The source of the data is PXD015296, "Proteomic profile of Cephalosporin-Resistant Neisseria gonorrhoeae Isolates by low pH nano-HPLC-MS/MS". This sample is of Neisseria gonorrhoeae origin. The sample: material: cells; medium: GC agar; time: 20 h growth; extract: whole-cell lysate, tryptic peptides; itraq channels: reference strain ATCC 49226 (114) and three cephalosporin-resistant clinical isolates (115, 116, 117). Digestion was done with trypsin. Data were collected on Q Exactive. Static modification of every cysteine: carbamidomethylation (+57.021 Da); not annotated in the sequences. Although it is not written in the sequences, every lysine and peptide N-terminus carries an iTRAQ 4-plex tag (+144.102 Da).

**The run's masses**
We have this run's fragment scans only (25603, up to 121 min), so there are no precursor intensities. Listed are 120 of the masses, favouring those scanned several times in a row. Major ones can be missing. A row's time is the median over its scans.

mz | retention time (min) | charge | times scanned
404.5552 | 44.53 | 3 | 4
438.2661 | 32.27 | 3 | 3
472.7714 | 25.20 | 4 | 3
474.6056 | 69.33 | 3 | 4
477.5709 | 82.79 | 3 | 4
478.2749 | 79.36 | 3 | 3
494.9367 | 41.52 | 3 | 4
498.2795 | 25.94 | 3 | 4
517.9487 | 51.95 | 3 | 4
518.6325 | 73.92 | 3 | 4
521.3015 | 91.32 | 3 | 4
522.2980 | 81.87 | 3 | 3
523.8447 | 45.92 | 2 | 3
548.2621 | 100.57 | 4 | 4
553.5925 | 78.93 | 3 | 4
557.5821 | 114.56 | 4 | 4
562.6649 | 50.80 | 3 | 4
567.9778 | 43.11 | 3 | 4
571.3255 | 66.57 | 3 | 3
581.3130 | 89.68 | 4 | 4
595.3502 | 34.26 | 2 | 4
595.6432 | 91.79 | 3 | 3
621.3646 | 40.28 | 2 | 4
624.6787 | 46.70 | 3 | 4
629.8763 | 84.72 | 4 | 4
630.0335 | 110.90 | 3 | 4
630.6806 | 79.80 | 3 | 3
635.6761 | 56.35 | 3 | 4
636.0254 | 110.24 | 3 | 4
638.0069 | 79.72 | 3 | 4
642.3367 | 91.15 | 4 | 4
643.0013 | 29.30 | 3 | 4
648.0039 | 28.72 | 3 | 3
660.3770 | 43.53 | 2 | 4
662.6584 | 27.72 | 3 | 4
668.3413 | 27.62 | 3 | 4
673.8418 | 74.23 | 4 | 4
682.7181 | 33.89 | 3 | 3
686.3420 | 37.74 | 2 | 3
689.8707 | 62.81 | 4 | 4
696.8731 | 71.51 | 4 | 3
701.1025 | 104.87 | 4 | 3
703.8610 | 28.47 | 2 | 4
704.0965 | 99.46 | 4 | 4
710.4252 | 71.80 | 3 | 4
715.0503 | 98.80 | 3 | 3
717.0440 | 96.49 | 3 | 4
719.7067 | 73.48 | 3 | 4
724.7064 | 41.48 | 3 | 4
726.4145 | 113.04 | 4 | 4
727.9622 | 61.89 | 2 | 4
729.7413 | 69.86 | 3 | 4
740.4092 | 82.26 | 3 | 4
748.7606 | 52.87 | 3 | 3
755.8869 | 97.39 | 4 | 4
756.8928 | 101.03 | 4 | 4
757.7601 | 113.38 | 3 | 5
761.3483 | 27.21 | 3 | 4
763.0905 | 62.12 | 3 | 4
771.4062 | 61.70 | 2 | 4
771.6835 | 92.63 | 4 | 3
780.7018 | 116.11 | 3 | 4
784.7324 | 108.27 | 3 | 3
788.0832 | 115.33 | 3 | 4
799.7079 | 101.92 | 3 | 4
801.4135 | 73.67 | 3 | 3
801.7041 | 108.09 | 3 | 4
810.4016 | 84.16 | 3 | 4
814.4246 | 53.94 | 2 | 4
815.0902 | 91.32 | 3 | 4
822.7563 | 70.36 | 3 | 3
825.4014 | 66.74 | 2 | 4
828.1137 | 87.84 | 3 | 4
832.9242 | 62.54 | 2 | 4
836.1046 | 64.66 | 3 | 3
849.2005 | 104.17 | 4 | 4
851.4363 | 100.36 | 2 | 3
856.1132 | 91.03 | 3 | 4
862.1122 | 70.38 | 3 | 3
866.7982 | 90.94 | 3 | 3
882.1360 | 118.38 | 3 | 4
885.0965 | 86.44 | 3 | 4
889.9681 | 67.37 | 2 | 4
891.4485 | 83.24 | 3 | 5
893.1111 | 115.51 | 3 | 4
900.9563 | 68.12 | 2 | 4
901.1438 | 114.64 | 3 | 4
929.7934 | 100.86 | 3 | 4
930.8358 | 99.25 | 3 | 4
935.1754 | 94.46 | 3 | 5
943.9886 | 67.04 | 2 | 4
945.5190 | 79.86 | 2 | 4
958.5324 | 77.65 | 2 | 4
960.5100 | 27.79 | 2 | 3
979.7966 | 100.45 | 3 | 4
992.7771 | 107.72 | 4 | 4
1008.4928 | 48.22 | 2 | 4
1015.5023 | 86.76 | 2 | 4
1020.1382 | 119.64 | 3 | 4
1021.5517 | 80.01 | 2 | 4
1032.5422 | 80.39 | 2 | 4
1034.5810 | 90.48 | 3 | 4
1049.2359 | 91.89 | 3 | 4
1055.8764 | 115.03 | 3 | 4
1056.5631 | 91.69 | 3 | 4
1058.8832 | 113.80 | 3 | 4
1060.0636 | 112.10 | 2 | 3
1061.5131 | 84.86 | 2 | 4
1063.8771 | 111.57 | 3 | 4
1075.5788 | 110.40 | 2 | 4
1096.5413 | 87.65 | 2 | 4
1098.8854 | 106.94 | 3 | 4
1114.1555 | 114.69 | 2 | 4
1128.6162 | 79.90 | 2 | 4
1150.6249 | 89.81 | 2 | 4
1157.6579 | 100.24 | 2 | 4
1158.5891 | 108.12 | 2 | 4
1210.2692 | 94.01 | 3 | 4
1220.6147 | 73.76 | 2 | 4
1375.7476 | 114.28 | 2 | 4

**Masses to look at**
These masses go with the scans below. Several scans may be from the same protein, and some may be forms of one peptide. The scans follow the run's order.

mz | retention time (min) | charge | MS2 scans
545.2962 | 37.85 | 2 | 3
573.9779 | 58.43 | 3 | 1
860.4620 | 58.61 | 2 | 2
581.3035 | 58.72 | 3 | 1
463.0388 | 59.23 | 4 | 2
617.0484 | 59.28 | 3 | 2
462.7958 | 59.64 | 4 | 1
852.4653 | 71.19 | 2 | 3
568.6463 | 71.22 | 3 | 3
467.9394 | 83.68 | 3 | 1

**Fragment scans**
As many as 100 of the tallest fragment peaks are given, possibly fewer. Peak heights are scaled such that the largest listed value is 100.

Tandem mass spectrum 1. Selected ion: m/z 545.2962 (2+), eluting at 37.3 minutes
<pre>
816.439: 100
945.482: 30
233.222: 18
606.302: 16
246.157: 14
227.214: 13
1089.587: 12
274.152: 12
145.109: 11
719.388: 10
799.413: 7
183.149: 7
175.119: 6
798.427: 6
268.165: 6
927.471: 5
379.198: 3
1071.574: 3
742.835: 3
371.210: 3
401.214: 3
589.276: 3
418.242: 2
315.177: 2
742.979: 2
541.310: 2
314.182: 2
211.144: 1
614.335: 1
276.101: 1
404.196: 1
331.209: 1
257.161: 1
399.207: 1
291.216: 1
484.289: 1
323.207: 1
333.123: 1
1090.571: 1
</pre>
Top hit: EPIGMSGVR
Confidence: confident, 99%
Not ruled out: none
Source protein: Cell division protein FtsA (ftsA, A0A1D3IEB2)
Peak annotations:
* 145.109 = whole tag
* 175.119 = y(1)
* 183.149 = int PI-CO
* 211.144 = int PI
* 246.157 = a(1)
* 257.161 = y(2)-NH3
* 268.165 = int PIG
* 274.152 = b(1)
* 276.101 = int GMS
* 314.182 = y(3)-NH3
* 331.209 = y(3)
* 333.123 = int GMSG
* 399.207 = int PIGM
* 401.214 = y(4)-NH3
* 418.242 = y(4)
* 484.289 = b(3)
* 541.310 = b(4)
* 589.276 = y(6)-NH3
* 606.302 = y(6)
* 719.388 = y(7)
* 798.427 = y(8)-H2O
* 799.413 = y(8)-NH3
* 816.439 = y(8)
* 1089.587 = precursor

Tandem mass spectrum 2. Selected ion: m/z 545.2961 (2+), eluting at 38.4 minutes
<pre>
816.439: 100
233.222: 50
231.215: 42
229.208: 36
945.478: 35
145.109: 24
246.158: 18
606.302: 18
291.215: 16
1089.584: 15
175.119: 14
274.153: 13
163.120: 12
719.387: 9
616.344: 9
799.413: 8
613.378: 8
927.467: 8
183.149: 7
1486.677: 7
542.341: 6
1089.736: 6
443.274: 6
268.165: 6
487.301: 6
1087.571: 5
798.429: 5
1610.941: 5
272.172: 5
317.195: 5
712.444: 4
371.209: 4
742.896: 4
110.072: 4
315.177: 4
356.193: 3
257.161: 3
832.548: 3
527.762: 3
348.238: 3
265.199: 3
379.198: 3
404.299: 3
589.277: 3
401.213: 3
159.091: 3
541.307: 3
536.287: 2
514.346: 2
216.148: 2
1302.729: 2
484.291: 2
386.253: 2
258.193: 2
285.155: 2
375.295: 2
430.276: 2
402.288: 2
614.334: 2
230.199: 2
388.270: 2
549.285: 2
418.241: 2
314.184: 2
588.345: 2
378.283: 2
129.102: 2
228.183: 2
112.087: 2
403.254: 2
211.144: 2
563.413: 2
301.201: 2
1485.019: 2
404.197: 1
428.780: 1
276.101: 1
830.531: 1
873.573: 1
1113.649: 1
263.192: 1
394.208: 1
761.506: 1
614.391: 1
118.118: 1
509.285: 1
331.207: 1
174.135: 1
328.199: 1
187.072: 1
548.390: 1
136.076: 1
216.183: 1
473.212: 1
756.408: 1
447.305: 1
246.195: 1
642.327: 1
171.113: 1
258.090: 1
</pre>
The same precursor as scan 1. Shared peaks include scan 1's b(3), b(4), y(1), y(3), y(4), y(6), y(7) and y(8).
Top hit: EPIGMSGVR
Confidence: confident, 99%
Not ruled out: none
Source protein: Cell division protein FtsA (ftsA, A0A1D3IEB2)
Peak annotations:
* 112.087 = immonium R-NH3
* 145.109 = whole tag
* 175.119 = y(1)
* 246.158 = a(1)
* 257.161 = y(2)-NH3
* 258.090 = int GMS-H2O
* 268.165 = int PIG
* 274.153 = b(1)
* 276.101 = int GMS
* 314.184 = y(3)-NH3
* 331.207 = y(3)
* 371.209 = b(2)
* 401.213 = y(4)-NH3
* 418.241 = y(4)
* 484.291 = b(3)
* 536.287 = precursor-H2O++
* 541.307 = b(4)
* 549.285 = y(5)
* 589.277 = y(6)-NH3
* 606.302 = y(6)
* 719.387 = y(7)
* 798.429 = y(8)-H2O
* 799.413 = y(8)-NH3
* 816.439 = y(8)
* 1089.584 = precursor

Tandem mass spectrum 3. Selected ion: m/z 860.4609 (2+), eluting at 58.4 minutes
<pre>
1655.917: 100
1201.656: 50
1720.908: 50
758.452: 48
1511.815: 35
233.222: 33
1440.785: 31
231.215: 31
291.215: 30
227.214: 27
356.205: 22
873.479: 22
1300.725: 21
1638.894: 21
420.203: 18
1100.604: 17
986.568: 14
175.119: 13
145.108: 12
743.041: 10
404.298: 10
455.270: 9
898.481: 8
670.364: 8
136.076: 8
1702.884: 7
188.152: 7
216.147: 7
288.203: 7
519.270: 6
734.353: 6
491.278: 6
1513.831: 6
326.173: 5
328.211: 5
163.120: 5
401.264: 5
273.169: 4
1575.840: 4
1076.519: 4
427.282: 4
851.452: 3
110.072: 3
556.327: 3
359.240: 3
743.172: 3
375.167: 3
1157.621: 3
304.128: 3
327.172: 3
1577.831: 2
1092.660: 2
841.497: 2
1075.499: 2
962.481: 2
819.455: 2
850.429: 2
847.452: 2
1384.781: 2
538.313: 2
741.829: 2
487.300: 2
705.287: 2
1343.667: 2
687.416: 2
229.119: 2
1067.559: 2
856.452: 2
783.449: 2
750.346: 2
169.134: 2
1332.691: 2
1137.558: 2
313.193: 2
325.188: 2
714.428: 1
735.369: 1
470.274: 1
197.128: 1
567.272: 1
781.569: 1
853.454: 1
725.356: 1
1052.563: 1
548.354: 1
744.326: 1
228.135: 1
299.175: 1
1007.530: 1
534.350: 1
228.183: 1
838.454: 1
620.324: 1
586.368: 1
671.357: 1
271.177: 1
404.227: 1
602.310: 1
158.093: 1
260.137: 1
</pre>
Top hit: AGM(ox)VTNIDATVQAIR
Confidence: confident, 99%
Not ruled out: none
Source protein: Cell division protein FtsA (ftsA, A0A1D3IEB2)
Peak annotations:
* 145.108 = whole tag
* 158.093 = y(1)-NH3
* 175.119 = y(1)
* 188.152 = a(1)
* 216.147 = b(1)
* 271.177 = y(2)-NH3
* 273.169 = b(2)
* 288.203 = y(2)
* 356.205 = b(3)-CH4SO
* 359.240 = y(3)
* 420.203 = b(3)
* 470.274 = y(4)-NH3
* 487.300 = y(4)
* 491.278 = a(4)
* 519.270 = b(4)
* 586.368 = y(5)
* 602.310 = b(5)-H2O
* 620.324 = b(5)
* 670.364 = b(6)-CH4SO
* 687.416 = y(6)
* 734.353 = b(6)
* 758.452 = y(7)
* 783.449 = b(7)-CH4SO
* 819.455 = a(7)
* 847.452 = b(7)
* 851.452 = precursor-H2O++
* 856.452 = y(8)-NH3
* 873.479 = y(8)
* 898.481 = b(8)-CH4SO
* 962.481 = b(8)
* 986.568 = y(9)
* 1100.604 = y(10)
* 1201.656 = y(11)
* 1300.725 = y(12)
* 1343.667 = b(12)-H2O
* 1440.785 = y(14)-CH4SO

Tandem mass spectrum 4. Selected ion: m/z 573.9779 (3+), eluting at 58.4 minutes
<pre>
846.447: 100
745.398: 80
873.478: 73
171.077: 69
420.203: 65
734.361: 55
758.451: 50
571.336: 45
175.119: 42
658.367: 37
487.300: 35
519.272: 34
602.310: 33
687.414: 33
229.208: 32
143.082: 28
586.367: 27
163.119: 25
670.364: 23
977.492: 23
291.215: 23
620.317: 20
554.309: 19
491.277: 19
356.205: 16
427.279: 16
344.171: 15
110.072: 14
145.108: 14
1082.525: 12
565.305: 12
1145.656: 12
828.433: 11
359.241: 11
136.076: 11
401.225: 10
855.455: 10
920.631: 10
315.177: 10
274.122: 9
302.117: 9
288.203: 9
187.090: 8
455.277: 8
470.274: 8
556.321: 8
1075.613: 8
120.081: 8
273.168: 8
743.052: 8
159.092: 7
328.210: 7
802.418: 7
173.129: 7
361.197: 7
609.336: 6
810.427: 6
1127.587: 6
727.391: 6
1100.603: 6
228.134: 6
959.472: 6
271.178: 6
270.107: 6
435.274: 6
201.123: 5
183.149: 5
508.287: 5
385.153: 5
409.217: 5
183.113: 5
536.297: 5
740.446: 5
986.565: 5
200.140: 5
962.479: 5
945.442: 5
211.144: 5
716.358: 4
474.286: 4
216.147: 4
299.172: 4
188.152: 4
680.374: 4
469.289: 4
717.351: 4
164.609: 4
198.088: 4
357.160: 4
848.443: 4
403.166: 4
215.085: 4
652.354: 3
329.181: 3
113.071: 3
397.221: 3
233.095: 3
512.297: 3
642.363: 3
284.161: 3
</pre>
Same neutral mass as scan 3, at another charge and at about the same time. Shared peaks include that scan's y(3), y(4), y(5), y(6), y(7), y(8), y(9) and y(10).
Top hit: AGM(ox)VTNIDATVQAIR
Confidence: confident, 99%
Not ruled out: none
Source protein: Cell division protein FtsA (ftsA, A0A1D3IEB2)
Peak annotations:
* 145.108 = whole tag
* 175.119 = y(1)
* 188.152 = a(1)
* 216.147 = b(1)
* 271.178 = y(2)-NH3
* 273.168 = b(2)
* 288.203 = y(2)
* 299.172 = int VQA
* 329.181 = int TNI
* 356.205 = b(3)-CH4SO
* 359.241 = y(3)
* 420.203 = b(3)
* 455.277 = b(4)-CH4SO
* 469.289 = y(4)-H2O
* 470.274 = y(4)-NH3
* 487.300 = y(4)
* 491.277 = a(4)
* 519.272 = b(4)
* 556.321 = b(5)-CH4SO
* 586.367 = y(5)
* 602.310 = b(5)-H2O
* 620.317 = b(5)
* 670.364 = b(6)-CH4SO
* 687.414 = y(6)
* 716.358 = b(6)-H2O
* 734.361 = b(6)
* 740.446 = y(7)-H2O
* 758.451 = y(7)
* 873.478 = y(8)
* 945.442 = b(8)-NH3
* 962.479 = b(8)
* 986.565 = y(9)
* 1100.603 = y(10)

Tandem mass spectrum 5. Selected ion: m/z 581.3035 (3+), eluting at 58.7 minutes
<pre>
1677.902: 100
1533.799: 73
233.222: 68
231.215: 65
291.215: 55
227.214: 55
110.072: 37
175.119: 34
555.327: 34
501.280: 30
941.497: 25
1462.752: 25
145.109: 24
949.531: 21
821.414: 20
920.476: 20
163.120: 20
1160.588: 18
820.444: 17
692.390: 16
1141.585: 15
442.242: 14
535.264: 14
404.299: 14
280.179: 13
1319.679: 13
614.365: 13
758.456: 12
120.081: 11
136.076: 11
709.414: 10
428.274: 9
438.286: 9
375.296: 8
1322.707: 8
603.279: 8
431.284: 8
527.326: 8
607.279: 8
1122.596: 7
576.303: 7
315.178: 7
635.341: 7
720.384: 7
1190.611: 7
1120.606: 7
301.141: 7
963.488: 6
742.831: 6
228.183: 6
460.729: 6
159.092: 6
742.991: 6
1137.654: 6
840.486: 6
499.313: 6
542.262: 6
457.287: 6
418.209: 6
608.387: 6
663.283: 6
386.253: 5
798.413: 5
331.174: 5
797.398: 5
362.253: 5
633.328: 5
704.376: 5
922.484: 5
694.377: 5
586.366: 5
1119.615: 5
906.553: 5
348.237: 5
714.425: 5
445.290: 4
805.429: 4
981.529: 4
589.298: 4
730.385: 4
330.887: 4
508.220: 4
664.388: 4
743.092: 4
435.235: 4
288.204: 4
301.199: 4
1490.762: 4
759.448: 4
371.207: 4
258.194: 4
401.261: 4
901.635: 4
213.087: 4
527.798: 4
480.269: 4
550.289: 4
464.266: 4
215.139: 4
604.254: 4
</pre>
Top hit: not identified

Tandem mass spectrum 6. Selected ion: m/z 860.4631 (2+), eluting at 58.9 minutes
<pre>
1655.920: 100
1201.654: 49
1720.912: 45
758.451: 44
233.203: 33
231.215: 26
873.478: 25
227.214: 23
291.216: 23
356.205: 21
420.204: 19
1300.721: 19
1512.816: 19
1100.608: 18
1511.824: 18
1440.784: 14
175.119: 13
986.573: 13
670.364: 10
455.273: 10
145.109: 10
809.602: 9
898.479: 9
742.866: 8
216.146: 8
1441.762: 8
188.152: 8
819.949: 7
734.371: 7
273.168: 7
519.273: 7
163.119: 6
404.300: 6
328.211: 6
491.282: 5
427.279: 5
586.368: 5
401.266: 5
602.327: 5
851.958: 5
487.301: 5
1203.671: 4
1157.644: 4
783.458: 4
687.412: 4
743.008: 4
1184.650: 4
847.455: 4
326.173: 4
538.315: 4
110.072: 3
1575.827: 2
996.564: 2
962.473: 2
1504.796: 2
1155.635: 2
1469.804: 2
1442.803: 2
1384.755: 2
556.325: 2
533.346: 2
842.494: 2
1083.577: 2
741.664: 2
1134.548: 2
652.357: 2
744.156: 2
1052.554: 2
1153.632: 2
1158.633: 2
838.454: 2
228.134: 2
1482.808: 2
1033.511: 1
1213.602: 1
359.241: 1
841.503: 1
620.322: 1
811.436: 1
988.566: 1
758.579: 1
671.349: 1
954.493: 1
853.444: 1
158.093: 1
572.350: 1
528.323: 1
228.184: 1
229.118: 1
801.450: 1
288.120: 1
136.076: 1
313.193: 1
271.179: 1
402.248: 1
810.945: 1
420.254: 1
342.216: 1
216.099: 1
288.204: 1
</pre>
Same neutral mass as scan 4, in a different charge state and at about the same time. Shared peaks include that scan's y(3), y(4), y(5), y(6), y(7), y(8), y(9) and y(10).
Top hit: AGM(ox)VTNIDATVQAIR
Confidence: confident, 99%
Not ruled out: none
Source protein: Cell division protein FtsA (ftsA, A0A1D3IEB2)
Peak annotations:
* 145.109 = whole tag
* 158.093 = y(1)-NH3
* 175.119 = y(1)
* 188.152 = a(1)
* 216.146 = b(1)
* 271.179 = y(2)-NH3
* 273.168 = b(2)
* 288.120 = int DAT
* 288.204 = y(2)
* 342.216 = y(3)-NH3
* 356.205 = b(3)-CH4SO
* 359.241 = y(3)
* 420.204 = b(3)
* 455.273 = b(4)-CH4SO
* 487.301 = y(4)
* 519.273 = b(4)
* 556.325 = b(5)-CH4SO
* 586.368 = y(5)
* 620.322 = b(5)
* 670.364 = b(6)-CH4SO
* 687.412 = y(6)
* 734.371 = b(6)
* 758.451 = y(7)
* 847.455 = b(7)
* 851.958 = precursor-NH3++
* 873.478 = y(8)
* 898.479 = b(8)-CH4SO
* 962.473 = b(8)
* 986.573 = y(9)
* 1033.511 = b(9)
* 1083.577 = y(10)-NH3
* 1100.608 = y(10)
* 1134.548 = b(10)
* 1201.654 = y(11)
* 1300.721 = y(12)
* 1440.784 = y(14)-CH4SO
* 1504.796 = y(14)

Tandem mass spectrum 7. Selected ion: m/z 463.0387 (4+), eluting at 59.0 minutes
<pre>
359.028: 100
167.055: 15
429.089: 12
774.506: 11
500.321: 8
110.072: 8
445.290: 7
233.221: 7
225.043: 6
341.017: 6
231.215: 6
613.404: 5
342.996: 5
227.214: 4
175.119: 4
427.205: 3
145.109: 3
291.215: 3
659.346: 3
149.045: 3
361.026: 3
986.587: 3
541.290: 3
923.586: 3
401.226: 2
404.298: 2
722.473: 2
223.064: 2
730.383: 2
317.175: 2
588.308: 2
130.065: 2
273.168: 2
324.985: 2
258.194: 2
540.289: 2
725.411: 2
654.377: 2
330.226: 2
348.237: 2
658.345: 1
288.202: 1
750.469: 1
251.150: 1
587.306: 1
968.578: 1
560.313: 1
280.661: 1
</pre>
Top hit: LLELHIPN(deam)GKPGK
Confidence: fairly confident, 90%
Not ruled out: none
Source protein: DNA polymerase III subunit delta (holA, A0A1D3EDD3)
Peak annotations:
* 110.072 = immonium H
* 145.109 = whole tag
* 258.194 = b(1)
* 291.215 = y(1)
* 330.226 = y(2)-H2O
* 348.237 = y(2)
* 445.290 = y(3)
* 500.321 = b(3)
* 613.404 = b(4)
* 722.473 = a(5)
* 750.469 = b(5)
* 774.506 = y(5)
* 986.587 = y(7)

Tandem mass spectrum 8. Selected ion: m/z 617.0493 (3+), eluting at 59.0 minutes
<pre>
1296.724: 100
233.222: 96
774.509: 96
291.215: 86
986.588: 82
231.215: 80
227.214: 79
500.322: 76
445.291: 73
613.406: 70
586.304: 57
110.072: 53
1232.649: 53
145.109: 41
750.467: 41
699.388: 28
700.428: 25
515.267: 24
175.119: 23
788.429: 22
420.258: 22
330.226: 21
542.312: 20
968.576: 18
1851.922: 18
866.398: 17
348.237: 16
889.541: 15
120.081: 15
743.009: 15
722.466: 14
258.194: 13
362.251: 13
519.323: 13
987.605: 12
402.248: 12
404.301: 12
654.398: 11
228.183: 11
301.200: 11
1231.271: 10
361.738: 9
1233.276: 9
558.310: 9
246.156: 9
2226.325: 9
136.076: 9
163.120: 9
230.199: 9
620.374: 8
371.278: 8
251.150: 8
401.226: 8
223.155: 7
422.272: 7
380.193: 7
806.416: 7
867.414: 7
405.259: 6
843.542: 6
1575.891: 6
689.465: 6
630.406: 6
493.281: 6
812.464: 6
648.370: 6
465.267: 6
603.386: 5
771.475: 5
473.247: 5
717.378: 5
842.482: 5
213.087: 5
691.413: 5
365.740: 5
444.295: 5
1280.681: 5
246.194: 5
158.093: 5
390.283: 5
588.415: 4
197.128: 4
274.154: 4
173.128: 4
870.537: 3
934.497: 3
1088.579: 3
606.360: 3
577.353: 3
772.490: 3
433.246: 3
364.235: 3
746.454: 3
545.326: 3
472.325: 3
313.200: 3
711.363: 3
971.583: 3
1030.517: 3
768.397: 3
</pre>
Same neutral mass as scan 7, at another charge and at about the same time. Recurring here: scan 7's b(3), b(4), b(5), y(1), y(2), y(3), y(5) and y(7).
Top hit: LLELHIPN(deam)GKPGK
Confidence: fairly confident, 90%
Not ruled out: none
Source protein: DNA polymerase III subunit delta (holA, A0A1D3EDD3)
Peak annotations:
* 110.072 = immonium H
* 145.109 = whole tag
* 230.199 = a(1)
* 258.194 = b(1)
* 291.215 = y(1)
* 330.226 = y(2)-H2O
* 348.237 = y(2)
* 364.235 = int LHI
* 371.278 = b(2)
* 380.193 = int ELH
* 445.291 = y(3)
* 472.325 = a(3)
* 493.281 = int LELH
* 500.322 = b(3)
* 558.310 = b(9)-NH3++
* 613.406 = b(4)
* 722.466 = a(5)
* 750.467 = b(5)
* 774.509 = y(5)
* 889.541 = y(6)
* 986.588 = y(7)

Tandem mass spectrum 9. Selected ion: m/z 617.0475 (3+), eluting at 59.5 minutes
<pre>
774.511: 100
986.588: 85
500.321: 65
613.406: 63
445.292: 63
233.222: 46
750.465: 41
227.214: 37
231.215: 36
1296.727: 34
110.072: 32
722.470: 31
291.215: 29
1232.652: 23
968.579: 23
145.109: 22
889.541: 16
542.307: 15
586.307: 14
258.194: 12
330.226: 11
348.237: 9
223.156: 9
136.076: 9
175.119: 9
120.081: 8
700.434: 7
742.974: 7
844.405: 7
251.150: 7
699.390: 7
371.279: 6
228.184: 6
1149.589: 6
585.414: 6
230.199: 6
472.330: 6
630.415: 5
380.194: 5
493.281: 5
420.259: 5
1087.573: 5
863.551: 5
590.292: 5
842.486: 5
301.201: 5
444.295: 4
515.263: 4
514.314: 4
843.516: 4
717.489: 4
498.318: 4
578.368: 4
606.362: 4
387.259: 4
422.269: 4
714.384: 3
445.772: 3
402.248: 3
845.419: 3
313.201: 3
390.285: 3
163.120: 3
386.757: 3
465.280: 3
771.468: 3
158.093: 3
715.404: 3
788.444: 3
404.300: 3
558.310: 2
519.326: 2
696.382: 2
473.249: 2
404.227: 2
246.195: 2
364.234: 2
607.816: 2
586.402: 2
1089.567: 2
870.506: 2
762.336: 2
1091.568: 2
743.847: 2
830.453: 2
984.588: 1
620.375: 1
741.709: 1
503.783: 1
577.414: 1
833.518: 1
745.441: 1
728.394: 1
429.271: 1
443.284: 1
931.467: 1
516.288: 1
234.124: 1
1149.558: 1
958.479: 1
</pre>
Same neutral mass as scan 7, at another charge. The peaks in common include scan 7's b(3), b(4), b(5), y(1), y(2), y(3), y(5) and y(7).
Top hit: LLELHIPN(deam)GKPGK
Confidence: confident, 99%
Not ruled out: none
Source protein: DNA polymerase III subunit delta (holA, A0A1D3EDD3)
Peak annotations:
* 110.072 = immonium H
* 145.109 = whole tag
* 223.156 = int LH-CO
* 230.199 = a(1)
* 251.150 = int LH
* 258.194 = b(1)
* 291.215 = y(1)
* 330.226 = y(2)-H2O
* 348.237 = y(2)
* 364.234 = int LHI
* 371.279 = b(2)
* 380.194 = int ELH
* 445.292 = y(3)
* 472.330 = a(3)
* 493.281 = int LELH
* 500.321 = b(3)
* 542.307 = int PN(deam)GK
* 585.414 = a(4)
* 613.406 = b(4)
* 696.382 = int PN(deam)GKPG
* 717.489 = y(4)
* 722.470 = a(5)
* 750.465 = b(5)
* 774.511 = y(5)
* 863.551 = b(6)
* 889.541 = y(6)
* 986.588 = y(7)

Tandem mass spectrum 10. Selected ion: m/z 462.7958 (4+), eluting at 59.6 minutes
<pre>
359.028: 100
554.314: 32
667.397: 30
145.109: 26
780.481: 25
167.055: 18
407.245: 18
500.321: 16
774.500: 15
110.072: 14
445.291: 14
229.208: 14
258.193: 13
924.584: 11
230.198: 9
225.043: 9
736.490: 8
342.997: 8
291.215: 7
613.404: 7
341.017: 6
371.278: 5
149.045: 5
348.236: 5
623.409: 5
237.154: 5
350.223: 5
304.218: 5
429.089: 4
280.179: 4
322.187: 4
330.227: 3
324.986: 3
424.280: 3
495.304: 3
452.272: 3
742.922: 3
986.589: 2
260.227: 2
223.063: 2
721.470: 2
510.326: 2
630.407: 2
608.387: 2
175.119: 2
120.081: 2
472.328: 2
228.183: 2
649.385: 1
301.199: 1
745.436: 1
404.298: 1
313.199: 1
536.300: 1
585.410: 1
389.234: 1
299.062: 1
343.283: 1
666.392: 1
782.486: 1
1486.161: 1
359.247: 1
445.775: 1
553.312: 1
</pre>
Against scan 9, this peptide measures about 0.97 Da lighter. The peaks in common include scan 9's b(1), b(2), b(3), b(4), y(1), y(2), y(3) and y(5).
Top hit: LLELHIPNGKPGK
Confidence: fairly confident, 90%
Not ruled out: none
Source protein: DNA polymerase III subunit delta (holA, A0A1D3EDD3)
Peak annotations:
* 110.072 = immonium H
* 145.109 = whole tag
* 230.198 = a(1)
* 258.193 = b(1)
* 291.215 = y(1)
* 330.227 = y(2)-H2O
* 343.283 = a(2)
* 348.236 = y(2)
* 359.247 = y(4)++
* 371.278 = b(2)
* 445.291 = y(3)
* 472.328 = a(3)
* 500.321 = b(3)
* 585.410 = a(4)
* 613.404 = b(4)
* 774.500 = y(5)

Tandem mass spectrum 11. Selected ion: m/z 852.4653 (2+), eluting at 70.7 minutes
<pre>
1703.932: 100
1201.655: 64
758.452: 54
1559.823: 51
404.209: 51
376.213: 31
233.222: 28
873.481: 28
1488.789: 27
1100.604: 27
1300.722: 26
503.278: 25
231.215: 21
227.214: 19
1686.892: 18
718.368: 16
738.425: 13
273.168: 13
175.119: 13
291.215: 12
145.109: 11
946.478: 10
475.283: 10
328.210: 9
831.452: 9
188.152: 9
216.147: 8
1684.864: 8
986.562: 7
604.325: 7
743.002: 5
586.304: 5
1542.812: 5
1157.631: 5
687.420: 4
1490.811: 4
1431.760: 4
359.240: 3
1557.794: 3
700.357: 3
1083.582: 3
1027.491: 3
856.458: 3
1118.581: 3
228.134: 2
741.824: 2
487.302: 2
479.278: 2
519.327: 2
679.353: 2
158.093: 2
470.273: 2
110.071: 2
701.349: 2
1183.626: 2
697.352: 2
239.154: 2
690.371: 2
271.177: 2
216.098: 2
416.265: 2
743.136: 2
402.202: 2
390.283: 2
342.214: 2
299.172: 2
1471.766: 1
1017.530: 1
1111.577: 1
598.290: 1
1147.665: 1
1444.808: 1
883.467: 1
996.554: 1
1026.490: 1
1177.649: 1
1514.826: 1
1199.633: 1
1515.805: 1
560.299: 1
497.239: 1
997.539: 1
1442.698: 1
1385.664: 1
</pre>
Against scan 3, this peptide measures about 15.99 Da lighter. Shared peaks include that scan's y(4), y(6), y(7), y(8), y(9), y(10), y(11) and y(12). Moved by the same mass: scan 3's b(3) to 404.209, b(4) to 503.278, b(5) to 604.325, b(6) to 718.368, b(7) to 831.452.
Top hit: AGMVTNIDATVQAIR
Confidence: confident, 99%
Not ruled out: none
Source protein: Cell division protein FtsA (ftsA, A0A1D3IEB2)
Peak annotations:
* 145.109 = whole tag
* 158.093 = y(1)-NH3
* 175.119 = y(1)
* 188.152 = a(1)
* 216.098 = int TN
* 216.147 = b(1)
* 228.134 = int NI
* 271.177 = y(2)-NH3
* 273.168 = b(2)
* 299.172 = int VQA
* 342.214 = y(3)-NH3
* 359.240 = y(3)
* 376.213 = a(3)
* 404.209 = b(3)
* 470.273 = y(4)-NH3
* 475.283 = a(4)
* 487.302 = y(4)
* 503.278 = b(4)
* 604.325 = b(5)
* 687.420 = y(6)
* 690.371 = a(6)
* 700.357 = b(6)-H2O
* 718.368 = b(6)
* 758.452 = y(7)
* 831.452 = b(7)
* 856.458 = y(8)-NH3
* 873.481 = y(8)
* 946.478 = b(8)
* 986.562 = y(9)
* 1083.582 = y(10)-NH3
* 1100.604 = y(10)
* 1199.633 = b(11)-H2O
* 1201.655 = y(11)
* 1300.722 = y(12)
* 1431.760 = y(13)
* 1471.766 = y(14)-NH3
* 1488.789 = y(14)
* 1703.932 = precursor

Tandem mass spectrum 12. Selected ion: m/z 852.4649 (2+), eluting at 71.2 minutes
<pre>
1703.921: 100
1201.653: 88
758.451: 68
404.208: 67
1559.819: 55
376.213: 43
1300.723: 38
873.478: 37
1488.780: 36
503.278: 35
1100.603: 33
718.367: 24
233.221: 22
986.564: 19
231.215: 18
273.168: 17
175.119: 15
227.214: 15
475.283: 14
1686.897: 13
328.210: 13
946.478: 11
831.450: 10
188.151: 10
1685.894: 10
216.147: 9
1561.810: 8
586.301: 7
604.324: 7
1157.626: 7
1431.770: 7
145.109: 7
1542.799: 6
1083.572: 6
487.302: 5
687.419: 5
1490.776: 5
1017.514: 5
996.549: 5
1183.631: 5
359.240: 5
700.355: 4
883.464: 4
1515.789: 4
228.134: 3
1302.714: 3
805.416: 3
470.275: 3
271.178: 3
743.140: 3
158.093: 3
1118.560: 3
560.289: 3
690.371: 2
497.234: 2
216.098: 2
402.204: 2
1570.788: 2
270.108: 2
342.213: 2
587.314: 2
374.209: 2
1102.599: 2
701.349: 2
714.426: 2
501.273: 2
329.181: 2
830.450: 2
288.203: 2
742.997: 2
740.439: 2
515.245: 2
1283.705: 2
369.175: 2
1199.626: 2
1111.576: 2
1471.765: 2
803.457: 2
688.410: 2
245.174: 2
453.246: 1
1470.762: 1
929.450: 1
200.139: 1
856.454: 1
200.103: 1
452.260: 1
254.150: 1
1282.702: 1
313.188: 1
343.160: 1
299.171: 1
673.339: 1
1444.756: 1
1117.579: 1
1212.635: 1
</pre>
The same precursor as scan 11. The peaks in common include that scan's y(7), y(8), y(9), y(10), y(11), y(12), y(13) and y(14).
Top hit: AGMVTNIDATVQAIR
Confidence: confident, 99%
Not ruled out: none
Source protein: Cell division protein FtsA (ftsA, A0A1D3IEB2)
Peak annotations:
* 145.109 = whole tag
* 158.093 = y(1)-NH3
* 175.119 = y(1)
* 188.151 = a(1)
* 200.103 = int QA
* 200.139 = int NI-CO
* 216.098 = int TN
* 216.147 = b(1)
* 228.134 = int NI
* 245.174 = a(2)
* 271.178 = y(2)-NH3
* 273.168 = b(2)
* 288.203 = y(2)
* 299.171 = int VQA
* 313.188 = int QAI
* 329.181 = int TNI
* 342.213 = y(3)-NH3
* 343.160 = int NID
* 359.240 = y(3)
* 376.213 = a(3)
* 404.208 = b(3)
* 470.275 = y(4)-NH3
* 475.283 = a(4)
* 487.302 = y(4)
* 503.278 = b(4)
* 604.324 = b(5)
* 687.419 = y(6)
* 690.371 = a(6)
* 700.355 = b(6)-H2O
* 718.367 = b(6)
* 740.439 = y(7)-H2O
* 758.451 = y(7)
* 803.457 = a(7)
* 831.450 = b(7)
* 856.454 = y(8)-NH3
* 873.478 = y(8)
* 929.450 = b(8)-NH3
* 946.478 = b(8)
* 986.564 = y(9)
* 1017.514 = b(9)
* 1083.572 = y(10)-NH3
* 1100.603 = y(10)
* 1118.560 = b(10)
* 1199.626 = b(11)-H2O
* 1201.653 = y(11)
* 1282.702 = y(12)-H2O
* 1283.705 = y(12)-NH3
* 1300.723 = y(12)
* 1431.770 = y(13)
* 1470.762 = y(14)-H2O
* 1471.765 = y(14)-NH3
* 1488.780 = y(14)
* 1703.921 = precursor

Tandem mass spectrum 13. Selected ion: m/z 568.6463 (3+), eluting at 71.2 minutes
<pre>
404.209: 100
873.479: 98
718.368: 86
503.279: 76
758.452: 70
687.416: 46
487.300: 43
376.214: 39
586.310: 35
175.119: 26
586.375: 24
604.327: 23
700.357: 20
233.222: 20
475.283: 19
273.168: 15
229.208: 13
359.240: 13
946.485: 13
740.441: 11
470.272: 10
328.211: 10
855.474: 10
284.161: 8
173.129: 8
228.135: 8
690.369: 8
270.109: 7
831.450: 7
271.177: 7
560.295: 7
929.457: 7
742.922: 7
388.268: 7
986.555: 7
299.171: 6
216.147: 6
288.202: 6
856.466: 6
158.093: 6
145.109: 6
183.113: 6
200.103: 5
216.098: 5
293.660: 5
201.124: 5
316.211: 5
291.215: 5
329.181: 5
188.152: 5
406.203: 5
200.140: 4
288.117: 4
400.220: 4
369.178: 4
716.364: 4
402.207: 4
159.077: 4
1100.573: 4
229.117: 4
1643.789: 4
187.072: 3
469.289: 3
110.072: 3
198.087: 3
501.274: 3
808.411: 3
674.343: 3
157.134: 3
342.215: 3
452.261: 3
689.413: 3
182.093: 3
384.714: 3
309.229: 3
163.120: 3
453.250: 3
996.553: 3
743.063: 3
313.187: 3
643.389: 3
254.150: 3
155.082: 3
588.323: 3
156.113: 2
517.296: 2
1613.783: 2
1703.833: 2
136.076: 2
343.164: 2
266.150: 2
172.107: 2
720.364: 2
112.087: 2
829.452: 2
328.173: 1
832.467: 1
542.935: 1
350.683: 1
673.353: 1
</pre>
The same neutral mass as scan 11, in a different charge state. Recurring here: that scan's b(8), y(1), y(3), y(4), y(6), y(7), y(8) and y(9).
Top hit: AGMVTNIDATVQAIR
Confidence: confident, 99%
Not ruled out: none
Source protein: Cell division protein FtsA (ftsA, A0A1D3IEB2)
Peak annotations:
* 112.087 = immonium R-NH3
* 145.109 = whole tag
* 158.093 = y(1)-NH3
* 159.077 = int DA-CO
* 172.107 = int QA-CO
* 173.129 = int VT-CO
* 175.119 = y(1)
* 183.113 = int VT-H2O
* 187.072 = int DA
* 188.152 = a(1)
* 198.087 = int TN-H2O
* 200.103 = int QA
* 200.140 = int NI-CO
* 201.124 = int VT
* 216.098 = int TN
* 216.147 = b(1)
* 228.135 = int NI
* 229.117 = int ID
* 270.109 = int DAT-H2O
* 271.177 = y(2)-NH3
* 273.168 = b(2)
* 288.117 = int DAT
* 288.202 = y(2)
* 299.171 = int VQA
* 313.187 = int QAI
* 329.181 = int TNI
* 342.215 = y(3)-NH3
* 343.164 = int NID
* 359.240 = y(3)
* 376.214 = a(3)
* 400.220 = int ATVQ
* 404.209 = b(3)
* 469.289 = y(4)-H2O
* 470.272 = y(4)-NH3
* 475.283 = a(4)
* 487.300 = y(4)
* 503.279 = b(4)
* 586.310 = b(5)-H2O
* 604.327 = b(5)
* 687.416 = y(6)
* 690.369 = a(6)
* 700.357 = b(6)-H2O
* 718.368 = b(6)
* 740.441 = y(7)-H2O
* 758.452 = y(7)
* 831.450 = b(7)
* 855.474 = y(8)-H2O
* 873.479 = y(8)
* 929.457 = b(8)-NH3
* 946.485 = b(8)
* 986.555 = y(9)

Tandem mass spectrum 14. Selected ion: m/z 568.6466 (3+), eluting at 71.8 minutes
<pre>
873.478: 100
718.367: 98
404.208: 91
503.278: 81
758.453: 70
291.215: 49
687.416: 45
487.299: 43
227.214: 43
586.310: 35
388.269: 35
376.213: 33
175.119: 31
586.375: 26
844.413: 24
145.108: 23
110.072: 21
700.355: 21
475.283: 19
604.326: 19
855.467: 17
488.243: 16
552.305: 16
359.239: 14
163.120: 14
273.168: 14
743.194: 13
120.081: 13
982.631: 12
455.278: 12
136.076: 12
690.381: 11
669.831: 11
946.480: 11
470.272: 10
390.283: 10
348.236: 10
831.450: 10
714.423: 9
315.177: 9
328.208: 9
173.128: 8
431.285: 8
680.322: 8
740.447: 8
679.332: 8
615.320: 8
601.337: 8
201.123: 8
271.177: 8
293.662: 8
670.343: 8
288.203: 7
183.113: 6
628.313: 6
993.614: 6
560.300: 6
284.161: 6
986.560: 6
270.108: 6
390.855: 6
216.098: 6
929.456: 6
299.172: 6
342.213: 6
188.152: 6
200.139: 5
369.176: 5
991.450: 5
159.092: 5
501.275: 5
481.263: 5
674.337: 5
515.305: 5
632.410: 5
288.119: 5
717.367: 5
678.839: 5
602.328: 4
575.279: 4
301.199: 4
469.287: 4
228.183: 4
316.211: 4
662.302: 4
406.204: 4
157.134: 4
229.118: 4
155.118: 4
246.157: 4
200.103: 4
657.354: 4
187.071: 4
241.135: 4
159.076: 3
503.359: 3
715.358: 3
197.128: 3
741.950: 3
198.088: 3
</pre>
Same precursor as scan 13. The peaks in common include scan 13's y(1), y(2), y(3), y(4), y(6), y(7), y(8) and y(9).
Top hit: AGMVTNIDATVQAIR
Confidence: confident, 99%
Not ruled out: none
Source protein: Cell division protein FtsA (ftsA, A0A1D3IEB2)
Peak annotations:
* 145.108 = whole tag
* 159.076 = int DA-CO
* 173.128 = int VT-CO
* 175.119 = y(1)
* 183.113 = int VT-H2O
* 187.071 = int DA
* 188.152 = a(1)
* 198.088 = int TN-H2O
* 200.103 = int QA
* 201.123 = int VT
* 216.098 = int TN
* 229.118 = int ID
* 270.108 = int DAT-H2O
* 271.177 = y(2)-NH3
* 273.168 = b(2)
* 288.119 = int DAT
* 288.203 = y(2)
* 299.172 = int VQA
* 342.213 = y(3)-NH3
* 359.239 = y(3)
* 376.213 = a(3)
* 404.208 = b(3)
* 469.287 = y(4)-H2O
* 470.272 = y(4)-NH3
* 475.283 = a(4)
* 487.299 = y(4)
* 503.278 = b(4)
* 586.310 = b(5)-H2O
* 586.375 = y(5)
* 601.337 = y(11)++
* 604.326 = b(5)
* 687.416 = y(6)
* 700.355 = b(6)-H2O
* 718.367 = b(6)
* 740.447 = y(7)-H2O
* 758.453 = y(7)
* 831.450 = b(7)
* 855.467 = y(8)-H2O
* 873.478 = y(8)
* 929.456 = b(8)-NH3
* 946.480 = b(8)
* 986.560 = y(9)

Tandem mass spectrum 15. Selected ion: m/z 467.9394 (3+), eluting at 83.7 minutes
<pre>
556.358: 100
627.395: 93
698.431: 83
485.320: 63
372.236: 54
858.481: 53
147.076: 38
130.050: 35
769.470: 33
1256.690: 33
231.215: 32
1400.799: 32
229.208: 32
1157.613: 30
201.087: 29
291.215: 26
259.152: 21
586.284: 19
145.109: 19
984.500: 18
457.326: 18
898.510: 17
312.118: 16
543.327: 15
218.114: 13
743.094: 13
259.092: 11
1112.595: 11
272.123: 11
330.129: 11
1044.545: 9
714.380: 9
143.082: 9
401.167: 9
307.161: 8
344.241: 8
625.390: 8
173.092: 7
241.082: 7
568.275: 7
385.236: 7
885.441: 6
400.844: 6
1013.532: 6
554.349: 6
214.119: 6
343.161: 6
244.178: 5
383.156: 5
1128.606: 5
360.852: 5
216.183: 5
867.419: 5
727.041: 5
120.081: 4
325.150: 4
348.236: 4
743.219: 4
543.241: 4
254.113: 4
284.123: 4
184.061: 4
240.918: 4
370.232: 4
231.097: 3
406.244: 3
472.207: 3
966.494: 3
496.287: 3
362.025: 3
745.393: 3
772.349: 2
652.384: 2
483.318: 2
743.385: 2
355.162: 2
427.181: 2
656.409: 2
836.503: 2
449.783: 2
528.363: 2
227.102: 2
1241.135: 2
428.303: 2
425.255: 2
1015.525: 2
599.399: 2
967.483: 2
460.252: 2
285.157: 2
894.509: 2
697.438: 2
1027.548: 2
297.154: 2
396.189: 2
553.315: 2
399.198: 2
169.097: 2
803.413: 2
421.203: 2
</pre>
Top hit: unassigned

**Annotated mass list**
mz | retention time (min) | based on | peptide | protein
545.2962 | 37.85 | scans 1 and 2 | EPIGMSGVR | ftsA
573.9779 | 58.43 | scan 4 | AGM(ox)VTNIDATVQAIR | ftsA
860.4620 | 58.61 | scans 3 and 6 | AGM(ox)VTNIDATVQAIR | ftsA
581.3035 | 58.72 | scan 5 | not assigned | -
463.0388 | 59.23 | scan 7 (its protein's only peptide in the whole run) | LLELHIPN(deam)GKPGK | holA (rests on one peptide)
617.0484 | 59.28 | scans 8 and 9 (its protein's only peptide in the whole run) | LLELHIPN(deam)GKPGK | holA (rests on one peptide)
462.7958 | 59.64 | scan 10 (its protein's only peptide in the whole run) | LLELHIPNGKPGK | holA (rests on one peptide)
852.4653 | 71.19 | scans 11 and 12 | AGMVTNIDATVQAIR | ftsA
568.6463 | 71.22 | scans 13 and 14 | AGMVTNIDATVQAIR | ftsA
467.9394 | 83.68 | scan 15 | not assigned | -

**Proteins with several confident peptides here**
- Scans 1, 2, 3, 4, 6, 11, 12, 13 and 14: 2 peptides of Cell division protein FtsA (ftsA, A0A1D3IEB2). These scans cover residues 46-60 and 143-151 of its 414 residues.